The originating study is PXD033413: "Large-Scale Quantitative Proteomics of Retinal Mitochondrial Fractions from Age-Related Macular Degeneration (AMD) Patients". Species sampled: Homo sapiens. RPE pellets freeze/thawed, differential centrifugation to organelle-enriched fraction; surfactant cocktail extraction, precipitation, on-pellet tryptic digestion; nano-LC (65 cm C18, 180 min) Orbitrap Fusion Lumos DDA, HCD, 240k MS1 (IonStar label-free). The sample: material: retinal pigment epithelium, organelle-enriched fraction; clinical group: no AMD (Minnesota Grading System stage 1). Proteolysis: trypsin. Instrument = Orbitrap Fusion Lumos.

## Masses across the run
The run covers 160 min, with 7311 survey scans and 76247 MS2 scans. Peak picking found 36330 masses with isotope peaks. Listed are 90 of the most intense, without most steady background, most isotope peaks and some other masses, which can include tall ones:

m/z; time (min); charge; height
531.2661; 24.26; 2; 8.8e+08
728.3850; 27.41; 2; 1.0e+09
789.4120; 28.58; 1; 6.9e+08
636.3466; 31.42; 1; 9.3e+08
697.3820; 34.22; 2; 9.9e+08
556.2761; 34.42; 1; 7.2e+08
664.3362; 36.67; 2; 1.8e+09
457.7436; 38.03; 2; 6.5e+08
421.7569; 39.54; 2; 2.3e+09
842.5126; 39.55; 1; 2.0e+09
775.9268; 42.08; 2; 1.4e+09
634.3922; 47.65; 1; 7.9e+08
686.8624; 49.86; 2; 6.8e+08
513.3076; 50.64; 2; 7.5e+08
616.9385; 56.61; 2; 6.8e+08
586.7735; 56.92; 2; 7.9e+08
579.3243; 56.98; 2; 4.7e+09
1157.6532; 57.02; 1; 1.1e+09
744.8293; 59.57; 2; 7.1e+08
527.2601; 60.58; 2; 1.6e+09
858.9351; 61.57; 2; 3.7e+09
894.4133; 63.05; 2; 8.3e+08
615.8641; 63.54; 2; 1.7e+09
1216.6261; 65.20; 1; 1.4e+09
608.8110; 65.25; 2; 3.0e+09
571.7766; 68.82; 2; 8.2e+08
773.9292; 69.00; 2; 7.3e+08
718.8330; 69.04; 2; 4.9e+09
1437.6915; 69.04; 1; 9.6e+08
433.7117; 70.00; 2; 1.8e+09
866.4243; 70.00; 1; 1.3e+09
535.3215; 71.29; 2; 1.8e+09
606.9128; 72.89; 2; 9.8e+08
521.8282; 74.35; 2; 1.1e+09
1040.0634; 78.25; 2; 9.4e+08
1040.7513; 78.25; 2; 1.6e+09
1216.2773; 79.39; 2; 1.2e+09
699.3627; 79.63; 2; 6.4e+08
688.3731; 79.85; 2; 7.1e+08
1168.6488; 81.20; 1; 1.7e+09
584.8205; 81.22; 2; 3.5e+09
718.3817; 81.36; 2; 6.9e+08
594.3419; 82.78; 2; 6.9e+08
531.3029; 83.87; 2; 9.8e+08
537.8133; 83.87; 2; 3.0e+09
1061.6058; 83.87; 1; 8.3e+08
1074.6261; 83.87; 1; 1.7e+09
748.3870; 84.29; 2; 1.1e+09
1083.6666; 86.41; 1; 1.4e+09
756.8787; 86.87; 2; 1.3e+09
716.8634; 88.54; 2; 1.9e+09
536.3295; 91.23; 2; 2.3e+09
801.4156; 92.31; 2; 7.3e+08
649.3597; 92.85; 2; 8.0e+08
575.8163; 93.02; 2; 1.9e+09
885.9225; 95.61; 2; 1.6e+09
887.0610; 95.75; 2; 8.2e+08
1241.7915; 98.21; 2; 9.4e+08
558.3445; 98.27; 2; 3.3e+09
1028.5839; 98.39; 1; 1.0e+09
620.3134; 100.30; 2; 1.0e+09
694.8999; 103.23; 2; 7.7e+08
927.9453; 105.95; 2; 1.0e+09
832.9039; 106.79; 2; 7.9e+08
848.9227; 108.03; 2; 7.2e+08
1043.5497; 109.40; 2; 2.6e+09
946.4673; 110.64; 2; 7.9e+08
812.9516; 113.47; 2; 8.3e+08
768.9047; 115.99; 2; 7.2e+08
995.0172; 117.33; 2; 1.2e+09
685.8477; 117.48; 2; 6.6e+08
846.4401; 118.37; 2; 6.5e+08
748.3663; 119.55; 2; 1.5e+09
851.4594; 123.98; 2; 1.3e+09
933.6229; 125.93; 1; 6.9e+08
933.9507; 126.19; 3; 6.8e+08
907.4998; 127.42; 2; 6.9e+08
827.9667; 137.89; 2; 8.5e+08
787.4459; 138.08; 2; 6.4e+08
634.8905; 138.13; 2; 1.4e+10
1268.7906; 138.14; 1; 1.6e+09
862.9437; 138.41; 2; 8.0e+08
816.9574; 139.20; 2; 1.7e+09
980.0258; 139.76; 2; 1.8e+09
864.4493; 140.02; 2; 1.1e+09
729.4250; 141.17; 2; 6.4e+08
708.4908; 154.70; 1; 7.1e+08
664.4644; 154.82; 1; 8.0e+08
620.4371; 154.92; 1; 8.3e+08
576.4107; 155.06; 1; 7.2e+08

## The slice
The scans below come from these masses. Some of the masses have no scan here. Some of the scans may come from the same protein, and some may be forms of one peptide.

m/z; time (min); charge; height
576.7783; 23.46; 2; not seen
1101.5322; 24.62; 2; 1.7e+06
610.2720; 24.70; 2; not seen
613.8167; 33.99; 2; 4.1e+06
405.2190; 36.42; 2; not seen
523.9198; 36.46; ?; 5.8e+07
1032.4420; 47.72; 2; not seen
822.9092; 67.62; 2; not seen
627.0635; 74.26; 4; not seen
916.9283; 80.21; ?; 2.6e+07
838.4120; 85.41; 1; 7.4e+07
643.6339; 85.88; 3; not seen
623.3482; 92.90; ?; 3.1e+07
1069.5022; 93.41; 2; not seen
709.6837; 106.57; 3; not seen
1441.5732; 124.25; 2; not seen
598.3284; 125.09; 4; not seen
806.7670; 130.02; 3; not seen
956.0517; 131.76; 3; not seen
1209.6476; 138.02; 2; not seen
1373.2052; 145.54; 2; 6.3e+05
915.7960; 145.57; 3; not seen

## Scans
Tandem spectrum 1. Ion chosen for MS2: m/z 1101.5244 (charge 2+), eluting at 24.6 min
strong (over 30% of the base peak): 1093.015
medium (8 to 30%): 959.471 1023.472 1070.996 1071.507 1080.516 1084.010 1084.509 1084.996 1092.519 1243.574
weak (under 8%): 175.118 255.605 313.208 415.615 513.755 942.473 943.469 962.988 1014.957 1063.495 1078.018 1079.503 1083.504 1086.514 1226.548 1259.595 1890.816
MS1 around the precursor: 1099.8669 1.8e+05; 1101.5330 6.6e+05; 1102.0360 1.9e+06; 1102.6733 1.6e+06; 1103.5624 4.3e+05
First choice: RRPYGSPEGQDTMTHNSLR
Posterior probability: 0.90
From: Polypeptide N-acetylgalactosaminyltransferase 11 (GALNT11, Q8NCW6)
Ion assignments:
- y1 +R, 175.118
- y8, 959.471
- y18++, 1023.472
- b2 +RR, 313.208
- b8, 943.469
- b11 +GQD, 1243.574
- y18-NH3++, 1014.957
- b11-NH3, 1226.548
- precursor-H2O++, 1092.519
- precursor-NH3++, 1093.015

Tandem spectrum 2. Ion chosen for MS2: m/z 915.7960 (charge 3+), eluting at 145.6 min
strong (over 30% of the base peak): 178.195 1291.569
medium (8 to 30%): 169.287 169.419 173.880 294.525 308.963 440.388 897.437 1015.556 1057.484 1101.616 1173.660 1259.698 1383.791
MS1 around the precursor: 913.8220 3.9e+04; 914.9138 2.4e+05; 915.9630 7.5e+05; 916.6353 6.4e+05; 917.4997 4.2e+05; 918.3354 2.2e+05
First choice: ISIPMC[Carbamidomethyl]LSLGLVGLSFC[Carbamidomethyl]GADVGGFFK
Posterior probability: 0.60
Alternatives: another sequence or form (0.40)
From: Neutral alpha-glucosidase AB (GANAB, Q14697), if the peptide is right
Ion assignments:
- y9, 897.437
- y10 +C[Carbamidomethyl], 1057.484
- y12 +SF, 1291.569

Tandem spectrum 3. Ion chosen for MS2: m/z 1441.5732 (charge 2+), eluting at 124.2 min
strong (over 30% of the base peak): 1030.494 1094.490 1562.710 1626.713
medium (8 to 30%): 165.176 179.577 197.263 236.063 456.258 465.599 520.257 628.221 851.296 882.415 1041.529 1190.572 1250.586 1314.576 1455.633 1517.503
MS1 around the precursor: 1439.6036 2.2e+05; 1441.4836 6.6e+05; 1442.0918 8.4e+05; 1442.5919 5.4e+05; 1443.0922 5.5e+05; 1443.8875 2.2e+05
First choice: DGSDYEGWC[Carbamidomethyl]WPGSAGYPDFTNPTM[Oxidation]R
Posterior probability: 0.60
Alternatives: another sequence or form (0.40)
From: Neutral alpha-glucosidase AB (GANAB, Q14697), if the peptide is right
Ion assignments:
- y4, 520.257
- y7 +FTN, 882.415
- y9 +PD, 1094.490
- y11 +GY, 1314.576
- y15, 1626.713
- y4-CH4SO, 456.258
- y9-CH4SO, 1030.494
- y11-CH4SO, 1250.586
- y13-NH3, 1455.633

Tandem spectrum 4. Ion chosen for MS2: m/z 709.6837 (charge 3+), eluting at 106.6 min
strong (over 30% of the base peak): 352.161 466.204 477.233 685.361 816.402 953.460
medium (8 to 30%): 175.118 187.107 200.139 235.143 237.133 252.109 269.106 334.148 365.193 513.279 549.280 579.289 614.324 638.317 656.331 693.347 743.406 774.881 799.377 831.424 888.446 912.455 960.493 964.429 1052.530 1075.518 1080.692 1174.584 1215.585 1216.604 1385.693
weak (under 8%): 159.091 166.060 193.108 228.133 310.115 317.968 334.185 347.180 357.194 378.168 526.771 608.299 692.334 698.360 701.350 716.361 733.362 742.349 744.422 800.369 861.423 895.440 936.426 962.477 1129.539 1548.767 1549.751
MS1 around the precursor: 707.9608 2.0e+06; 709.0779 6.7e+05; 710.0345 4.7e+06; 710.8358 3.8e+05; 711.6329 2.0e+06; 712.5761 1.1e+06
First choice: DVHNIYGLYVHMATAD[Dehydrated]GLR
Posterior probability: 0.80
Alternatives: another sequence or form (0.20)
From: Neutral alpha-glucosidase AB (GANAB, Q14697), if the peptide is right
Ion assignments:
- y1 +R, 175.118
- y5, 513.279
- y6 +T, 614.324
- y7 +A, 685.361
- y8 +M, 816.402
- y9 +H, 953.460
- y9++, 477.233
- y10 +V, 1052.530
- y10++, 526.771
- y11 +Y, 1215.585
- y11++, 608.299
- y13 +GL, 1385.693
- y13++, 693.347
- y14 +Y, 1548.767
- y14++, 774.881
- y15++ +I, 831.424
- y16++ +N, 888.446
- y17+++ +H, 638.317
- b3 +DVH, 352.161
- b4 +N, 466.204
- b5 +I, 579.289
- b6 +Y, 742.349
- b7 +G, 799.377
- b8 +L, 912.455
- b9 +Y, 1075.518
- b10 +V, 1174.584
- b11++ +H, 656.331
- y9-NH3, 936.426
- b3-H2O, 334.148
- a2, 187.107
- NI-CO internal, 200.139
- NI internal, 228.133
- VH internal, 237.133
- HN internal, 252.109
- HM internal, 269.106
- HNI internal, 365.193

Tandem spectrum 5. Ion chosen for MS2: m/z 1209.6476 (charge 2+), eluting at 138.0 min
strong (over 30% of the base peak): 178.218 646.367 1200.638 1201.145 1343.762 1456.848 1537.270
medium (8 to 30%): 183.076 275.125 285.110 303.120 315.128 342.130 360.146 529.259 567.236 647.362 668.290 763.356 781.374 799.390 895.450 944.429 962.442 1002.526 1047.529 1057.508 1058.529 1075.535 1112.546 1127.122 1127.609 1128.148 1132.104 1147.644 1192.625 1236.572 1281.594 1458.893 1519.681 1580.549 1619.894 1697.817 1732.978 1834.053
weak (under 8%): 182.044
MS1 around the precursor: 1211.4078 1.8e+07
First choice: [Formyl]-HHGPQTLYLPVTLSSIPVFQR
Posterior probability: 0.85
Alternatives: another sequence or form (0.15)
From: Neutral alpha-glucosidase AB (GANAB, Q14697)
Ion assignments:
- y5, 646.367
- y10, 1147.644
- y12 +PV, 1343.762
- y13 +L, 1456.848
- y14 +Y, 1619.894
- y15 +L, 1732.978
- y16 +T, 1834.053
- y20++, 1127.122
- b2 +[Formyl]-HH, 303.120
- b3 +G, 360.146
- b7, 799.390
- b8 +Y, 962.442
- b9 +L, 1075.535
- b2-H2O, 285.110
- b3-H2O, 342.130
- b5-H2O, 567.236
- b6-H2O, 668.290
- b7-H2O, 781.374
- b8-H2O, 944.429
- b9-H2O, 1057.508
- a2, 275.125
- a9, 1047.529
- precursor-H2O++, 1200.638
- precursor-NH3++, 1201.145

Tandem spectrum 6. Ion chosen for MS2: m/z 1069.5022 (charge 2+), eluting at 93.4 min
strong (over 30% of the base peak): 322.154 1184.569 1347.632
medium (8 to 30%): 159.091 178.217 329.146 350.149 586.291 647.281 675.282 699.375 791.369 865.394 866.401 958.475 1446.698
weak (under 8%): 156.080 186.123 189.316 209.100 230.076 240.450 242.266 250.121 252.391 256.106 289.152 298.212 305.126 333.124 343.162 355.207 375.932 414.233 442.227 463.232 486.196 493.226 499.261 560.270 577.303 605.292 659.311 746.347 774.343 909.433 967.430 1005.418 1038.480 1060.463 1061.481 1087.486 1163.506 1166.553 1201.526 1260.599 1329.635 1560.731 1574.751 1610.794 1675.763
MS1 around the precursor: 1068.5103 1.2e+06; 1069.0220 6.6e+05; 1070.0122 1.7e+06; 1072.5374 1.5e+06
First choice: WYLDNVYPEMQISGSHAK
Posterior probability: 0.99
From: Polypeptide N-acetylgalactosaminyltransferase 11 (GALNT11, Q8NCW6)
Ion assignments:
- y3 +HAK, 355.207
- y5 +GS, 499.261
- y6 +S, 586.291
- y7 +I, 699.375
- y9 +MQ, 958.475
- y11 +PE, 1184.569
- y12 +Y, 1347.632
- y13 +V, 1446.698
- y14 +N, 1560.731
- y15 +D, 1675.763
- b2 +WY, 350.149
- b3 +L, 463.232
- b6 +DNV, 791.369
- y11-H2O, 1166.553
- b6-NH3, 774.343
- b9-NH3, 1163.506
- a2, 322.154
- DN internal, 230.076
- DNV internal, 329.146
- LDN internal, 343.162
- LDNV internal, 442.227
- immonium W, 159.091

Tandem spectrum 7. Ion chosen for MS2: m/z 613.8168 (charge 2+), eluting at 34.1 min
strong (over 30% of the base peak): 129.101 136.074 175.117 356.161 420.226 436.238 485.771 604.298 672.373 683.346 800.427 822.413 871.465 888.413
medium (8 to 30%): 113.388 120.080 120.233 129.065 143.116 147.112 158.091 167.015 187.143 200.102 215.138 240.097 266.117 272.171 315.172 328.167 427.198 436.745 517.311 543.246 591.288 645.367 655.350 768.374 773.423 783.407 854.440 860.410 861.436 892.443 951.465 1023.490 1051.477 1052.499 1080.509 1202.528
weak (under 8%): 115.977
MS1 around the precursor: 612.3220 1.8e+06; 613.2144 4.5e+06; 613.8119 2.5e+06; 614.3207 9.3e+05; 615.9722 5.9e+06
First choice: C[Pyro-carbamidomethyl]LVAQGRPSQK
Posterior probability: 0.75
Alternatives: another sequence or form (0.25)
From: Polypeptide N-acetylgalactosaminyltransferase 11 (GALNT11, Q8NCW6), if the peptide is right
Ion assignments:
- y1 +K, 147.112
- y6, 672.373
- y7 +Q, 800.427
- y8 +A, 871.465
- y8++, 436.238
- y9++ +V, 485.771
- b3 +C[Pyro-carbamidomethyl]LV, 356.161
- b4 +A, 427.198
- b7 +QGR, 768.374
- b10 +PSQ, 1080.509
- y1-H2O, 129.101
- y6-NH3, 655.350
- y7-NH3, 783.407
- y8-NH3, 854.440
- a3, 328.167

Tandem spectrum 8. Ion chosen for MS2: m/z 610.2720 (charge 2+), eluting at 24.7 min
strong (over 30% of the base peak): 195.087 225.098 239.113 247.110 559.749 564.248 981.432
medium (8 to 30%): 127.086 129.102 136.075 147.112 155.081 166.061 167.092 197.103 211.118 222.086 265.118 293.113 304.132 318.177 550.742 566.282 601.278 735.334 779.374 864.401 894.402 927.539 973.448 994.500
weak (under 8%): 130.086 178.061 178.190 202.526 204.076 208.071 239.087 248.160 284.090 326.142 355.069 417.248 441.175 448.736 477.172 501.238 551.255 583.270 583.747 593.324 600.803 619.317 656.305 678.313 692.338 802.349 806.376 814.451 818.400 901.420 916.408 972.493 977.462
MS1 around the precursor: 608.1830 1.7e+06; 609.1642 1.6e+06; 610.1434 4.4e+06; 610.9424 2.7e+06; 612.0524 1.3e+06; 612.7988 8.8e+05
First choice: THSDSKPYGPM
Posterior probability: 0.99
From: Neutral alpha-glucosidase AB (GANAB, Q14697)
Ion assignments:
- y2 +PM, 247.110
- y3 +G, 304.132
- y5 +PY, 564.248
- y6 +K, 692.338
- y7 +S, 779.374
- y8 +D, 894.402
- y9 +S, 981.432
- y10++ +H, 559.749
- b2 +TH, 239.113
- b3 +S, 326.142
- b4 +D, 441.175
- b6 +SK, 656.305
- b8 +PY, 916.408
- y10-H2O++, 550.742
- b7-H2O, 735.334
- a2, 211.118
- GP-CO internal, 127.086
- GP internal, 155.081
- HS-CO internal, 197.103
- HS internal, 225.098
- immonium Y, 136.075

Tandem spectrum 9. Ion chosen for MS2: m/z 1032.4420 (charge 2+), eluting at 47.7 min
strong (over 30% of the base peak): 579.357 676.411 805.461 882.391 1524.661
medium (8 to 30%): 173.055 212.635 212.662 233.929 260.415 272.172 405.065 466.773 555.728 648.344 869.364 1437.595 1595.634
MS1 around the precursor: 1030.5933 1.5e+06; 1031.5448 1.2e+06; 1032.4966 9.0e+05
First choice: GDQPAASGDS[Formyl]DDDEPPPLPR
Posterior probability: 0.35
Alternatives: another sequence or form (0.65)
From: Membrane-associated progesterone receptor component 1 (PGRMC1, O00264), if the peptide is right
Ion assignments:
- y2 +PR, 272.172
- y5 +PPL, 579.357
- y6 +P, 676.411
- y7 +E, 805.461
- y13, 1437.595
- y14 +S, 1524.661
- y17++ +PAA, 882.391
- b2 +GD, 173.055

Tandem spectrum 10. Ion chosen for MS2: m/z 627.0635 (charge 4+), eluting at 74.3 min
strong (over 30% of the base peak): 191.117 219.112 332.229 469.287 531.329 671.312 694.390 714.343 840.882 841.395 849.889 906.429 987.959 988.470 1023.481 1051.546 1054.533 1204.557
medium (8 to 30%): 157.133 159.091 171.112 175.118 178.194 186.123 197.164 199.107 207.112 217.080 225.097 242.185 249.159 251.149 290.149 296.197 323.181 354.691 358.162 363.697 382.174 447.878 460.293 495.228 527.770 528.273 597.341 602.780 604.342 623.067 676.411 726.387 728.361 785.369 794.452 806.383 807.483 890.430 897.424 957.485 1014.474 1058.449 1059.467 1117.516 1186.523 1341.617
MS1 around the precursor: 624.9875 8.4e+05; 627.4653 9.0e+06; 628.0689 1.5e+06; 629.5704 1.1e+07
First choice: KLAFAYLEDLHSEFDEQHGKK
Posterior probability: 0.99
From: Vesicle-trafficking protein SEC22b (SEC22B, O75396)
Ion assignments:
- y3 +GKK, 332.229
- y4 +H, 469.287
- y5 +Q, 597.341
- y6 +E, 726.387
- y6++, 363.697
- y8 +FD, 988.470
- y9 +E, 1117.516
- y10 +S, 1204.557
- y10++, 602.780
- y11 +H, 1341.617
- y11++, 671.312
- y11+++, 447.878
- y13++ +DL, 785.369
- y14++ +E, 849.889
- y15++ +L, 906.429
- y16++ +Y, 987.959
- y17++ +A, 1023.481
- b2 +KL, 242.185
- b4 +AF, 460.293
- b5 +A, 531.329
- b6 +Y, 694.390
- b7 +L, 807.483
- b9 +ED, 1051.546
- b15++, 890.430
- y6-H2O++, 354.691
- y14-H2O++, 840.882
- y15-H2O++, 897.424
- y17-H2O++, 1014.474
- b3-NH3, 296.197
- GK internal, 186.123
- AF-CO internal, 191.117
- SE internal, 217.080
- AF internal, 219.112
- HS internal, 225.097
- LH internal, 251.149
- AFA internal, 290.149
- HGK internal, 323.181
- LED internal, 358.162
- FAY internal, 382.174

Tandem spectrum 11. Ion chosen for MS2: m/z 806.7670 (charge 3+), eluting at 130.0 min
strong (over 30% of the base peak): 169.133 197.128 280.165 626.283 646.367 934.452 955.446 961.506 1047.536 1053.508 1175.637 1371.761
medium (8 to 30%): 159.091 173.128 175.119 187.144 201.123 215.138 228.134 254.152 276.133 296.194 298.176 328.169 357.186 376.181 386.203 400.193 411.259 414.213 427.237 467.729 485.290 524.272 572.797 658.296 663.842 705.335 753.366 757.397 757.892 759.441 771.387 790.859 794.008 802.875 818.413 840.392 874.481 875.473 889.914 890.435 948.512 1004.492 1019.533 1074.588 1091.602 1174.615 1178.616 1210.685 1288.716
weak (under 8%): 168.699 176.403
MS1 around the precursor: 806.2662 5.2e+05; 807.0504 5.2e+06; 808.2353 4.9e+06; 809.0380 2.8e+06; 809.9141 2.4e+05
First choice: HHGPQTLYLPVTLSS[Formyl]IPVFQR
Posterior probability: 0.85
Alternatives: HHGPQTLYLPVTLS[Formyl]SIPVFQR (0.05)
Localization is not certain.
From: Neutral alpha-glucosidase AB (GANAB, Q14697)
Ion assignments (best match):
- y1 +R, 175.119
- y5, 646.367
- y6 +I, 759.441
- y7 +S[Formyl], 874.481
- y8 +S, 961.506
- y9 +L, 1074.588
- y10 +T, 1175.637
- y12 +PV, 1371.761
- b6, 658.296
- b7 +L, 771.387
- b7++, 386.203
- b8 +Y, 934.452
- b8++, 467.729
- b9 +L, 1047.536
- b9++, 524.272
- b10++ +P, 572.797
- b12-H2O++, 663.842
- PV-CO internal, 169.133
- VT-CO internal, 173.128
- TL-CO internal, 187.144
- PV internal, 197.128
- VT internal, 201.123
- TL internal, 215.138
- FQ internal, 276.133
- PVT-H2O internal, 280.165
- PVT internal, 298.176
- LPVT internal, 411.259

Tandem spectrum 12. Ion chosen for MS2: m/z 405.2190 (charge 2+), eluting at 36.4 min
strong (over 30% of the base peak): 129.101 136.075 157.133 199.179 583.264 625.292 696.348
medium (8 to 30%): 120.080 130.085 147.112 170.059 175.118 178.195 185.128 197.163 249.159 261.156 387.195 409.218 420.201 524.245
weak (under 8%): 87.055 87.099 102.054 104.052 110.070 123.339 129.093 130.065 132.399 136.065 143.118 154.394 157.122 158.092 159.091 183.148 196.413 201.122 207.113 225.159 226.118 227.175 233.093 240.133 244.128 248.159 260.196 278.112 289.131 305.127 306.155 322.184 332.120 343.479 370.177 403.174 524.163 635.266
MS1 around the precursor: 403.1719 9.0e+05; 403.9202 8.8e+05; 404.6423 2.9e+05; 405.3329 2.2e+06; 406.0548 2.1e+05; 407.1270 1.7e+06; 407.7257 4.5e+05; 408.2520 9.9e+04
First choice: LLYGGMR
Posterior probability: 0.98
From: BTB/POZ domain-containing protein 9 (BTBD9, Q96Q07)
Ion assignments:
- y1 +R, 175.118
- y2 +M, 306.155
- y4 +GG, 420.201
- y5 +Y, 583.264
- y6 +L, 696.348
- b2 +LL, 227.175
- y1-NH3, 158.092
- y2-NH3, 289.131
- y4-NH3, 403.174
- a2, 199.179
- YGG internal, 278.112
- immonium M, 104.052
- immonium Y, 136.075

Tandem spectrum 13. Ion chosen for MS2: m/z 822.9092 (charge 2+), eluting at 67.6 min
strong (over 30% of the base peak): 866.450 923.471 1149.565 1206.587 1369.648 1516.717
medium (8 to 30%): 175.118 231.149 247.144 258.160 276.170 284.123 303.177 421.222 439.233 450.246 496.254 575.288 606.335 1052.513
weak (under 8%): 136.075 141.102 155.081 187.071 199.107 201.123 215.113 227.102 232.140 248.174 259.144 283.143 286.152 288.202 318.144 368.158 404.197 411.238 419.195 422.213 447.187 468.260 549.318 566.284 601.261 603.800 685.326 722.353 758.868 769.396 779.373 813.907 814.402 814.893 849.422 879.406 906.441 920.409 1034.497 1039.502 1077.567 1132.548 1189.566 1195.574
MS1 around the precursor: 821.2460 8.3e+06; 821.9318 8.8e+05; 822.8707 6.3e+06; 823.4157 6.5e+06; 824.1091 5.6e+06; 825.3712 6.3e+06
First choice: KFYGPEGPYGVFAGR
Posterior probability: 0.99
From: Membrane-associated progesterone receptor component 1 (PGRMC1, O00264)
Ion assignments:
- y1 +R, 175.118
- y2 +G, 232.140
- y3 +A, 303.177
- y4 +F, 450.246
- y5 +V, 549.318
- y6 +G, 606.335
- y7 +Y, 769.396
- y8 +P, 866.450
- y9 +G, 923.471
- y10 +E, 1052.513
- y11 +P, 1149.565
- y11++, 575.288
- y12 +G, 1206.587
- y12++, 603.800
- y13 +Y, 1369.648
- y13++, 685.326
- y14 +F, 1516.717
- y14++, 758.868
- b2 +KF, 276.170
- b3 +Y, 439.233
- b4 +G, 496.254
- b6 +PE, 722.353
- b7 +G, 779.373
- b11, 1195.574
- y2-NH3, 215.113
- y3-NH3, 286.152
- y8-NH3, 849.422
- y9-NH3, 906.441
- y10-H2O, 1034.497
- y11-NH3, 1132.548
- y11-H2O++, 566.284
- y12-NH3, 1189.566
- b2-H2O, 258.160
- b2-NH3, 259.144
- b3-H2O, 421.222
- a2, 248.174
- a3, 411.238
- a4, 468.260
- precursor-H2O++, 813.907
- precursor-NH3++, 814.402
- GP internal, 155.081
- EG internal, 187.071
- PE-CO internal, 199.107
- PE internal, 227.102
- VF internal, 247.144
- GPE internal, 284.123
- YGP internal, 318.144
- FYG internal, 368.158
- YGPE internal, 447.187
- PEGPYG internal, 601.261
- immonium Y, 136.075

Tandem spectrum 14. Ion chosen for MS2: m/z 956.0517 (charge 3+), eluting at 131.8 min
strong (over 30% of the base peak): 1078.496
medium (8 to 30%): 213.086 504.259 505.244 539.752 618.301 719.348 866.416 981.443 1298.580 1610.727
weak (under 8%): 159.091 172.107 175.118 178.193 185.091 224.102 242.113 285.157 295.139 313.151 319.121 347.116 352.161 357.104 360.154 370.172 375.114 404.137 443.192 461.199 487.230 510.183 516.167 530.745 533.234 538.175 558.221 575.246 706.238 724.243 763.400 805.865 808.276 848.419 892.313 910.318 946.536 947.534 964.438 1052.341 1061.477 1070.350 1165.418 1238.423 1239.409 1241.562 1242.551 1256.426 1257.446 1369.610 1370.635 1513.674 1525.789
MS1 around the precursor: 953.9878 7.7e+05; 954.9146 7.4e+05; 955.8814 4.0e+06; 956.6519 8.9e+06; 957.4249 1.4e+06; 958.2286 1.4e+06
First choice: DGSDYEGWC[Carbamidomethyl]WPGSAGYPDFTNPTMR
Posterior probability: 0.99
From: Neutral alpha-glucosidase AB (GANAB, Q14697)
Ion assignments:
- y1 +R, 175.118
- y4 +PTM, 504.259
- y5 +N, 618.301
- y6 +T, 719.348
- y7 +F, 866.416
- y8 +D, 981.443
- y9 +P, 1078.496
- y9++, 539.752
- y10 +Y, 1241.562
- y11 +G, 1298.580
- y12 +A, 1369.610
- y14 +GS, 1513.674
- y15 +P, 1610.727
- y15++, 805.865
- b4, 375.114
- b5 +Y, 538.175
- b7 +EG, 724.243
- b8 +W, 910.318
- b9 +C[Carbamidomethyl], 1070.350
- b10 +W, 1256.426
- y4-NH3, 487.230
- y9-NH3, 1061.477
- y9-H2O++, 530.745
- b4-H2O, 357.104
- b8-H2O, 892.313
- b9-H2O, 1052.341
- b10-H2O, 1238.423
- a4, 347.116
- a5, 510.183
- PD-CO internal, 185.091
- PD internal, 213.086
- PGS-H2O internal, 224.102
- PGS internal, 242.113
- TNP-H2O internal, 295.139
- TNP internal, 313.151
- PDF internal, 360.154
- PGSAG internal, 370.172
- GWC[Carbamidomethyl] internal, 404.137
- PDFT internal, 461.199
- PGSAGY internal, 533.234
- PDFTN internal, 575.246
- immonium W, 159.091

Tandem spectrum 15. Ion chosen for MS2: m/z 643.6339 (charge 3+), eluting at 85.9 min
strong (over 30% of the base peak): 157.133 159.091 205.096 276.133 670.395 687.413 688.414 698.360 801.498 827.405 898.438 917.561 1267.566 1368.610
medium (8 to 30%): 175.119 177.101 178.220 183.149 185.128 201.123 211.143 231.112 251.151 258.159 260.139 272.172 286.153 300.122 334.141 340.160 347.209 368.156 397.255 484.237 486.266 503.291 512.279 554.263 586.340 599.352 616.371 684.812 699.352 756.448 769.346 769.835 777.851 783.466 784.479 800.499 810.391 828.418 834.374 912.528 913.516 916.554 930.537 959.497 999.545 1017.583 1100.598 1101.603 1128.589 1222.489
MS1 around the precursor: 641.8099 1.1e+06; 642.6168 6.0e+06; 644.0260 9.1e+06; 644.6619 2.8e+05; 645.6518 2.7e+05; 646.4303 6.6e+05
First choice: FGAVWTGD[Dehydrated]NTAEWDHLK
Posterior probability: 0.55
Alternatives: FGAVWTGDNT[Dehydrated]AEWDHLK (0.35)
Localization is not certain.
From: Neutral alpha-glucosidase AB (GANAB, Q14697)
Ion assignments (best match):
- y3 +HLK, 397.255
- y4 +D, 512.279
- y5 +W, 698.360
- y6 +E, 827.405
- y7 +A, 898.438
- y11, 1267.566
- y12 +T, 1368.610
- y12++, 684.812
- y13++ +W, 777.851
- b2 +FG, 205.096
- b3 +A, 276.133
- a2, 177.101
- immonium W, 159.091

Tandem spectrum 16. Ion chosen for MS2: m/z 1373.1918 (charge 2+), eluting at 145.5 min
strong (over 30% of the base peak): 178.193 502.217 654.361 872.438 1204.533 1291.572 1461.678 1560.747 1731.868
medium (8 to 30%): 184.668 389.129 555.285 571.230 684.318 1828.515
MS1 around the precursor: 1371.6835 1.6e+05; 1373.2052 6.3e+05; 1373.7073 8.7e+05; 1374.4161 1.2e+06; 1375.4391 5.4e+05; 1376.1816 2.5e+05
First choice: ISIPMC[Carbamidomethyl]LSLGLVGLSFC[Carbamidomethyl]GADVGGFFK
Posterior probability: 0.60
Alternatives: another sequence or form (0.40)
From: Neutral alpha-glucosidase AB (GANAB, Q14697), if the peptide is right
Ion assignments:
- y5, 555.285
- y6 +V, 654.361
- y11, 1204.533
- y12 +S, 1291.572
- y14 +GL, 1461.678
- y15 +V, 1560.747
- b6-H2O, 684.318
- PMC[Carbamidomethyl] internal, 389.129
- IPMC[Carbamidomethyl] internal, 502.217

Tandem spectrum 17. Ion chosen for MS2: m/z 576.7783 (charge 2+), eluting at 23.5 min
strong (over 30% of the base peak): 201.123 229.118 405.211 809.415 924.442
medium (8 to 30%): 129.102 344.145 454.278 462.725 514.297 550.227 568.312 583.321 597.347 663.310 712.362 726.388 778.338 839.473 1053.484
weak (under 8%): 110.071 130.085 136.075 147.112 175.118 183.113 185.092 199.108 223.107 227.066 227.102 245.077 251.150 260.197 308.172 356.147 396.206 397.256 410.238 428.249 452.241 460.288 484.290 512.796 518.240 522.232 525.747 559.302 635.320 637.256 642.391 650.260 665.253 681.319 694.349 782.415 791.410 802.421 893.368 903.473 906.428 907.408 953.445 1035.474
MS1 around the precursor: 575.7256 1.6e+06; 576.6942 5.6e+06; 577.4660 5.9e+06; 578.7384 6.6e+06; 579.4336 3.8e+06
First choice: VEDPEEGHLK
Posterior probability: 0.99
From: Polypeptide N-acetylgalactosaminyltransferase 11 (GALNT11, Q8NCW6)
Ion assignments:
- y1 +K, 147.112
- y2 +L, 260.197
- y3 +H, 397.256
- y4 +G, 454.278
- y5 +E, 583.321
- y6 +E, 712.362
- y7 +P, 809.415
- y7++, 405.211
- y8 +D, 924.442
- y8++, 462.725
- y9 +E, 1053.484
- b2 +VE, 229.118
- b3 +D, 344.145
- b8, 893.368
- y1-H2O, 129.102
- y1-NH3, 130.085
- y6-H2O, 694.349
- y7-H2O, 791.410
- y7-H2O++, 396.206
- y8-H2O, 906.428
- y8-NH3, 907.408
- y9-H2O, 1035.474
- y9-H2O++, 518.240
- a2, 201.123
- PE-CO internal, 199.108
- ED-H2O internal, 227.066
- PE internal, 227.102
- ED internal, 245.077
- HL internal, 251.150
- GHL internal, 308.172
- PEE internal, 356.147
- PEEGH internal, 550.227
- PEEGHL internal, 663.310
- immonium H, 110.071

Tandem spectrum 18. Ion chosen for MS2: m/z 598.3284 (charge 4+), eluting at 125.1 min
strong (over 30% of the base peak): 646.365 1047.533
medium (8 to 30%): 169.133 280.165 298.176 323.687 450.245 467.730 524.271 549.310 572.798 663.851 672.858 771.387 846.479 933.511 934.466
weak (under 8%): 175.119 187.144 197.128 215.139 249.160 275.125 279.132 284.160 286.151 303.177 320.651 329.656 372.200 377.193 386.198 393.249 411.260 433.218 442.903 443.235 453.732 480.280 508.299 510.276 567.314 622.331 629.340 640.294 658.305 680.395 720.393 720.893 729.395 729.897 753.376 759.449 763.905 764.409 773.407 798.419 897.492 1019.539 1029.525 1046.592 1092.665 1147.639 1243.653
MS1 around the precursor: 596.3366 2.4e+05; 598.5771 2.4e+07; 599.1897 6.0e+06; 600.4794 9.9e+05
Compared with scan 11, this peptide measures about 27.99 Da lighter. Shared peaks include that scan's b7++, b8++, b9, b9++, b10++, y1, y5 and y6. Shifted by that mass: scan 11's y7 to 846.479, y8 to 933.511, y9 to 1046.592, y10 to 1147.639.
First choice: HHGPQTLYLPVTLSSIPVFQR
Posterior probability: 0.99
From: Neutral alpha-glucosidase AB (GANAB, Q14697)
Ion assignments:
- y1 +R, 175.119
- y2 +Q, 303.177
- y3 +F, 450.245
- y4 +V, 549.310
- y5 +P, 646.365
- y5++, 323.687
- y6 +I, 759.449
- y7 +S, 846.479
- y8 +S, 933.511
- y9 +L, 1046.592
- y10 +T, 1147.639
- b2 +HH, 275.125
- b5++ +GPQ, 279.132
- b6 +T, 658.305
- b6++, 329.656
- b7 +L, 771.387
- b7++, 386.198
- b8++ +Y, 467.730
- b9 +L, 1047.533
- b9++, 524.271
- b10++ +P, 572.798
- b11 +V, 1243.653
- b11++, 622.331
- b12++ +T, 672.858
- b13++ +L, 729.395
- y2-NH3, 286.151
- y3-NH3, 433.218
- y5-NH3, 629.340
- b6-H2O, 640.294
- b6-H2O++, 320.651
- b7-H2O, 753.376
- b7-H2O++, 377.193
- b9-H2O, 1029.525
- b12-H2O++, 663.851
- b13-H2O++, 720.393
- b14-H2O++, 763.905
- a9, 1019.539
- PV-CO internal, 169.133
- TL-CO internal, 187.144
- PV internal, 197.128
- TL internal, 215.139
- PVT-H2O internal, 280.165
- PVT internal, 298.176
- LPVT internal, 411.260
- b13-H2O++ iso1, 720.893
- b13++ iso1, 729.897
- b14-H2O++ iso1, 764.409

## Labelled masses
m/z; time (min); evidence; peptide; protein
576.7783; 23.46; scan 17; VEDPEEGHLK; GALNT11
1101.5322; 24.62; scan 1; RRPYGSPEGQDTMTHNSLR; GALNT11
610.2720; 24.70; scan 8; THSDSKPYGPM; GANAB
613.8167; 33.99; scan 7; C[Pyro-carbamidomethyl]LVAQGRPSQK (uncertain); GALNT11, if the peptide is right
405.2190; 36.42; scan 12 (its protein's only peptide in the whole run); LLYGGMR; BTBD9 (rests on one peptide)
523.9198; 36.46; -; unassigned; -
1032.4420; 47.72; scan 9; GDQPAASGDS[Formyl]DDDEPPPLPR (only a guess); PGRMC1, if the peptide is right
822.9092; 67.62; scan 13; KFYGPEGPYGVFAGR; PGRMC1
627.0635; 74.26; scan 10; KLAFAYLEDLHSEFDEQHGKK; SEC22B
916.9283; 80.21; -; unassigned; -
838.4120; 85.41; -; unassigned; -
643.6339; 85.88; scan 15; FGAVWTGD[Dehydrated]NTAEWDHLK (site uncertain); GANAB
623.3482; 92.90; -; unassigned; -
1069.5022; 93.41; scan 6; WYLDNVYPEMQISGSHAK; GALNT11
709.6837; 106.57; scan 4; DVHNIYGLYVHMATAD[Dehydrated]GLR (uncertain); GANAB, if the peptide is right
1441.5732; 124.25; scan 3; DGSDYEGWC[Carbamidomethyl]WPGSAGYPDFTNPTM[Oxidation]R (uncertain); GANAB, if the peptide is right
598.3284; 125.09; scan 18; HHGPQTLYLPVTLSSIPVFQR; GANAB
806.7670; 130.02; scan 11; HHGPQTLYLPVTLSS[Formyl]IPVFQR (site uncertain); GANAB
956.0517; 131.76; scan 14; DGSDYEGWC[Carbamidomethyl]WPGSAGYPDFTNPTMR; GANAB
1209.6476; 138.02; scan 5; [Formyl]-HHGPQTLYLPVTLSSIPVFQR; GANAB
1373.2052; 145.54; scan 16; ISIPMC[Carbamidomethyl]LSLGLVGLSFC[Carbamidomethyl]GADVGGFFK (uncertain); GANAB, if the peptide is right
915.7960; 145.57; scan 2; ISIPMC[Carbamidomethyl]LSLGLVGLSFC[Carbamidomethyl]GADVGGFFK (uncertain); GANAB, if the peptide is right

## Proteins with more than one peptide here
- Scans 1, 6 and 17: 3 peptides of Polypeptide N-acetylgalactosaminyltransferase 11 (GALNT11, Q8NCW6). These scans cover residues 84-93, 383-401 and 446-463 of its 608 residues. Scan 7 may belong here too.
- Scans 5, 8, 11, 14, 15 and 18: 4 peptides of Neutral alpha-glucosidase AB (GANAB, Q14697). These scans cover residues 232-242, 494-518, 611-627 and 785-805 of its 944 residues. Scans 2, 3, 4 and 16 may belong here too.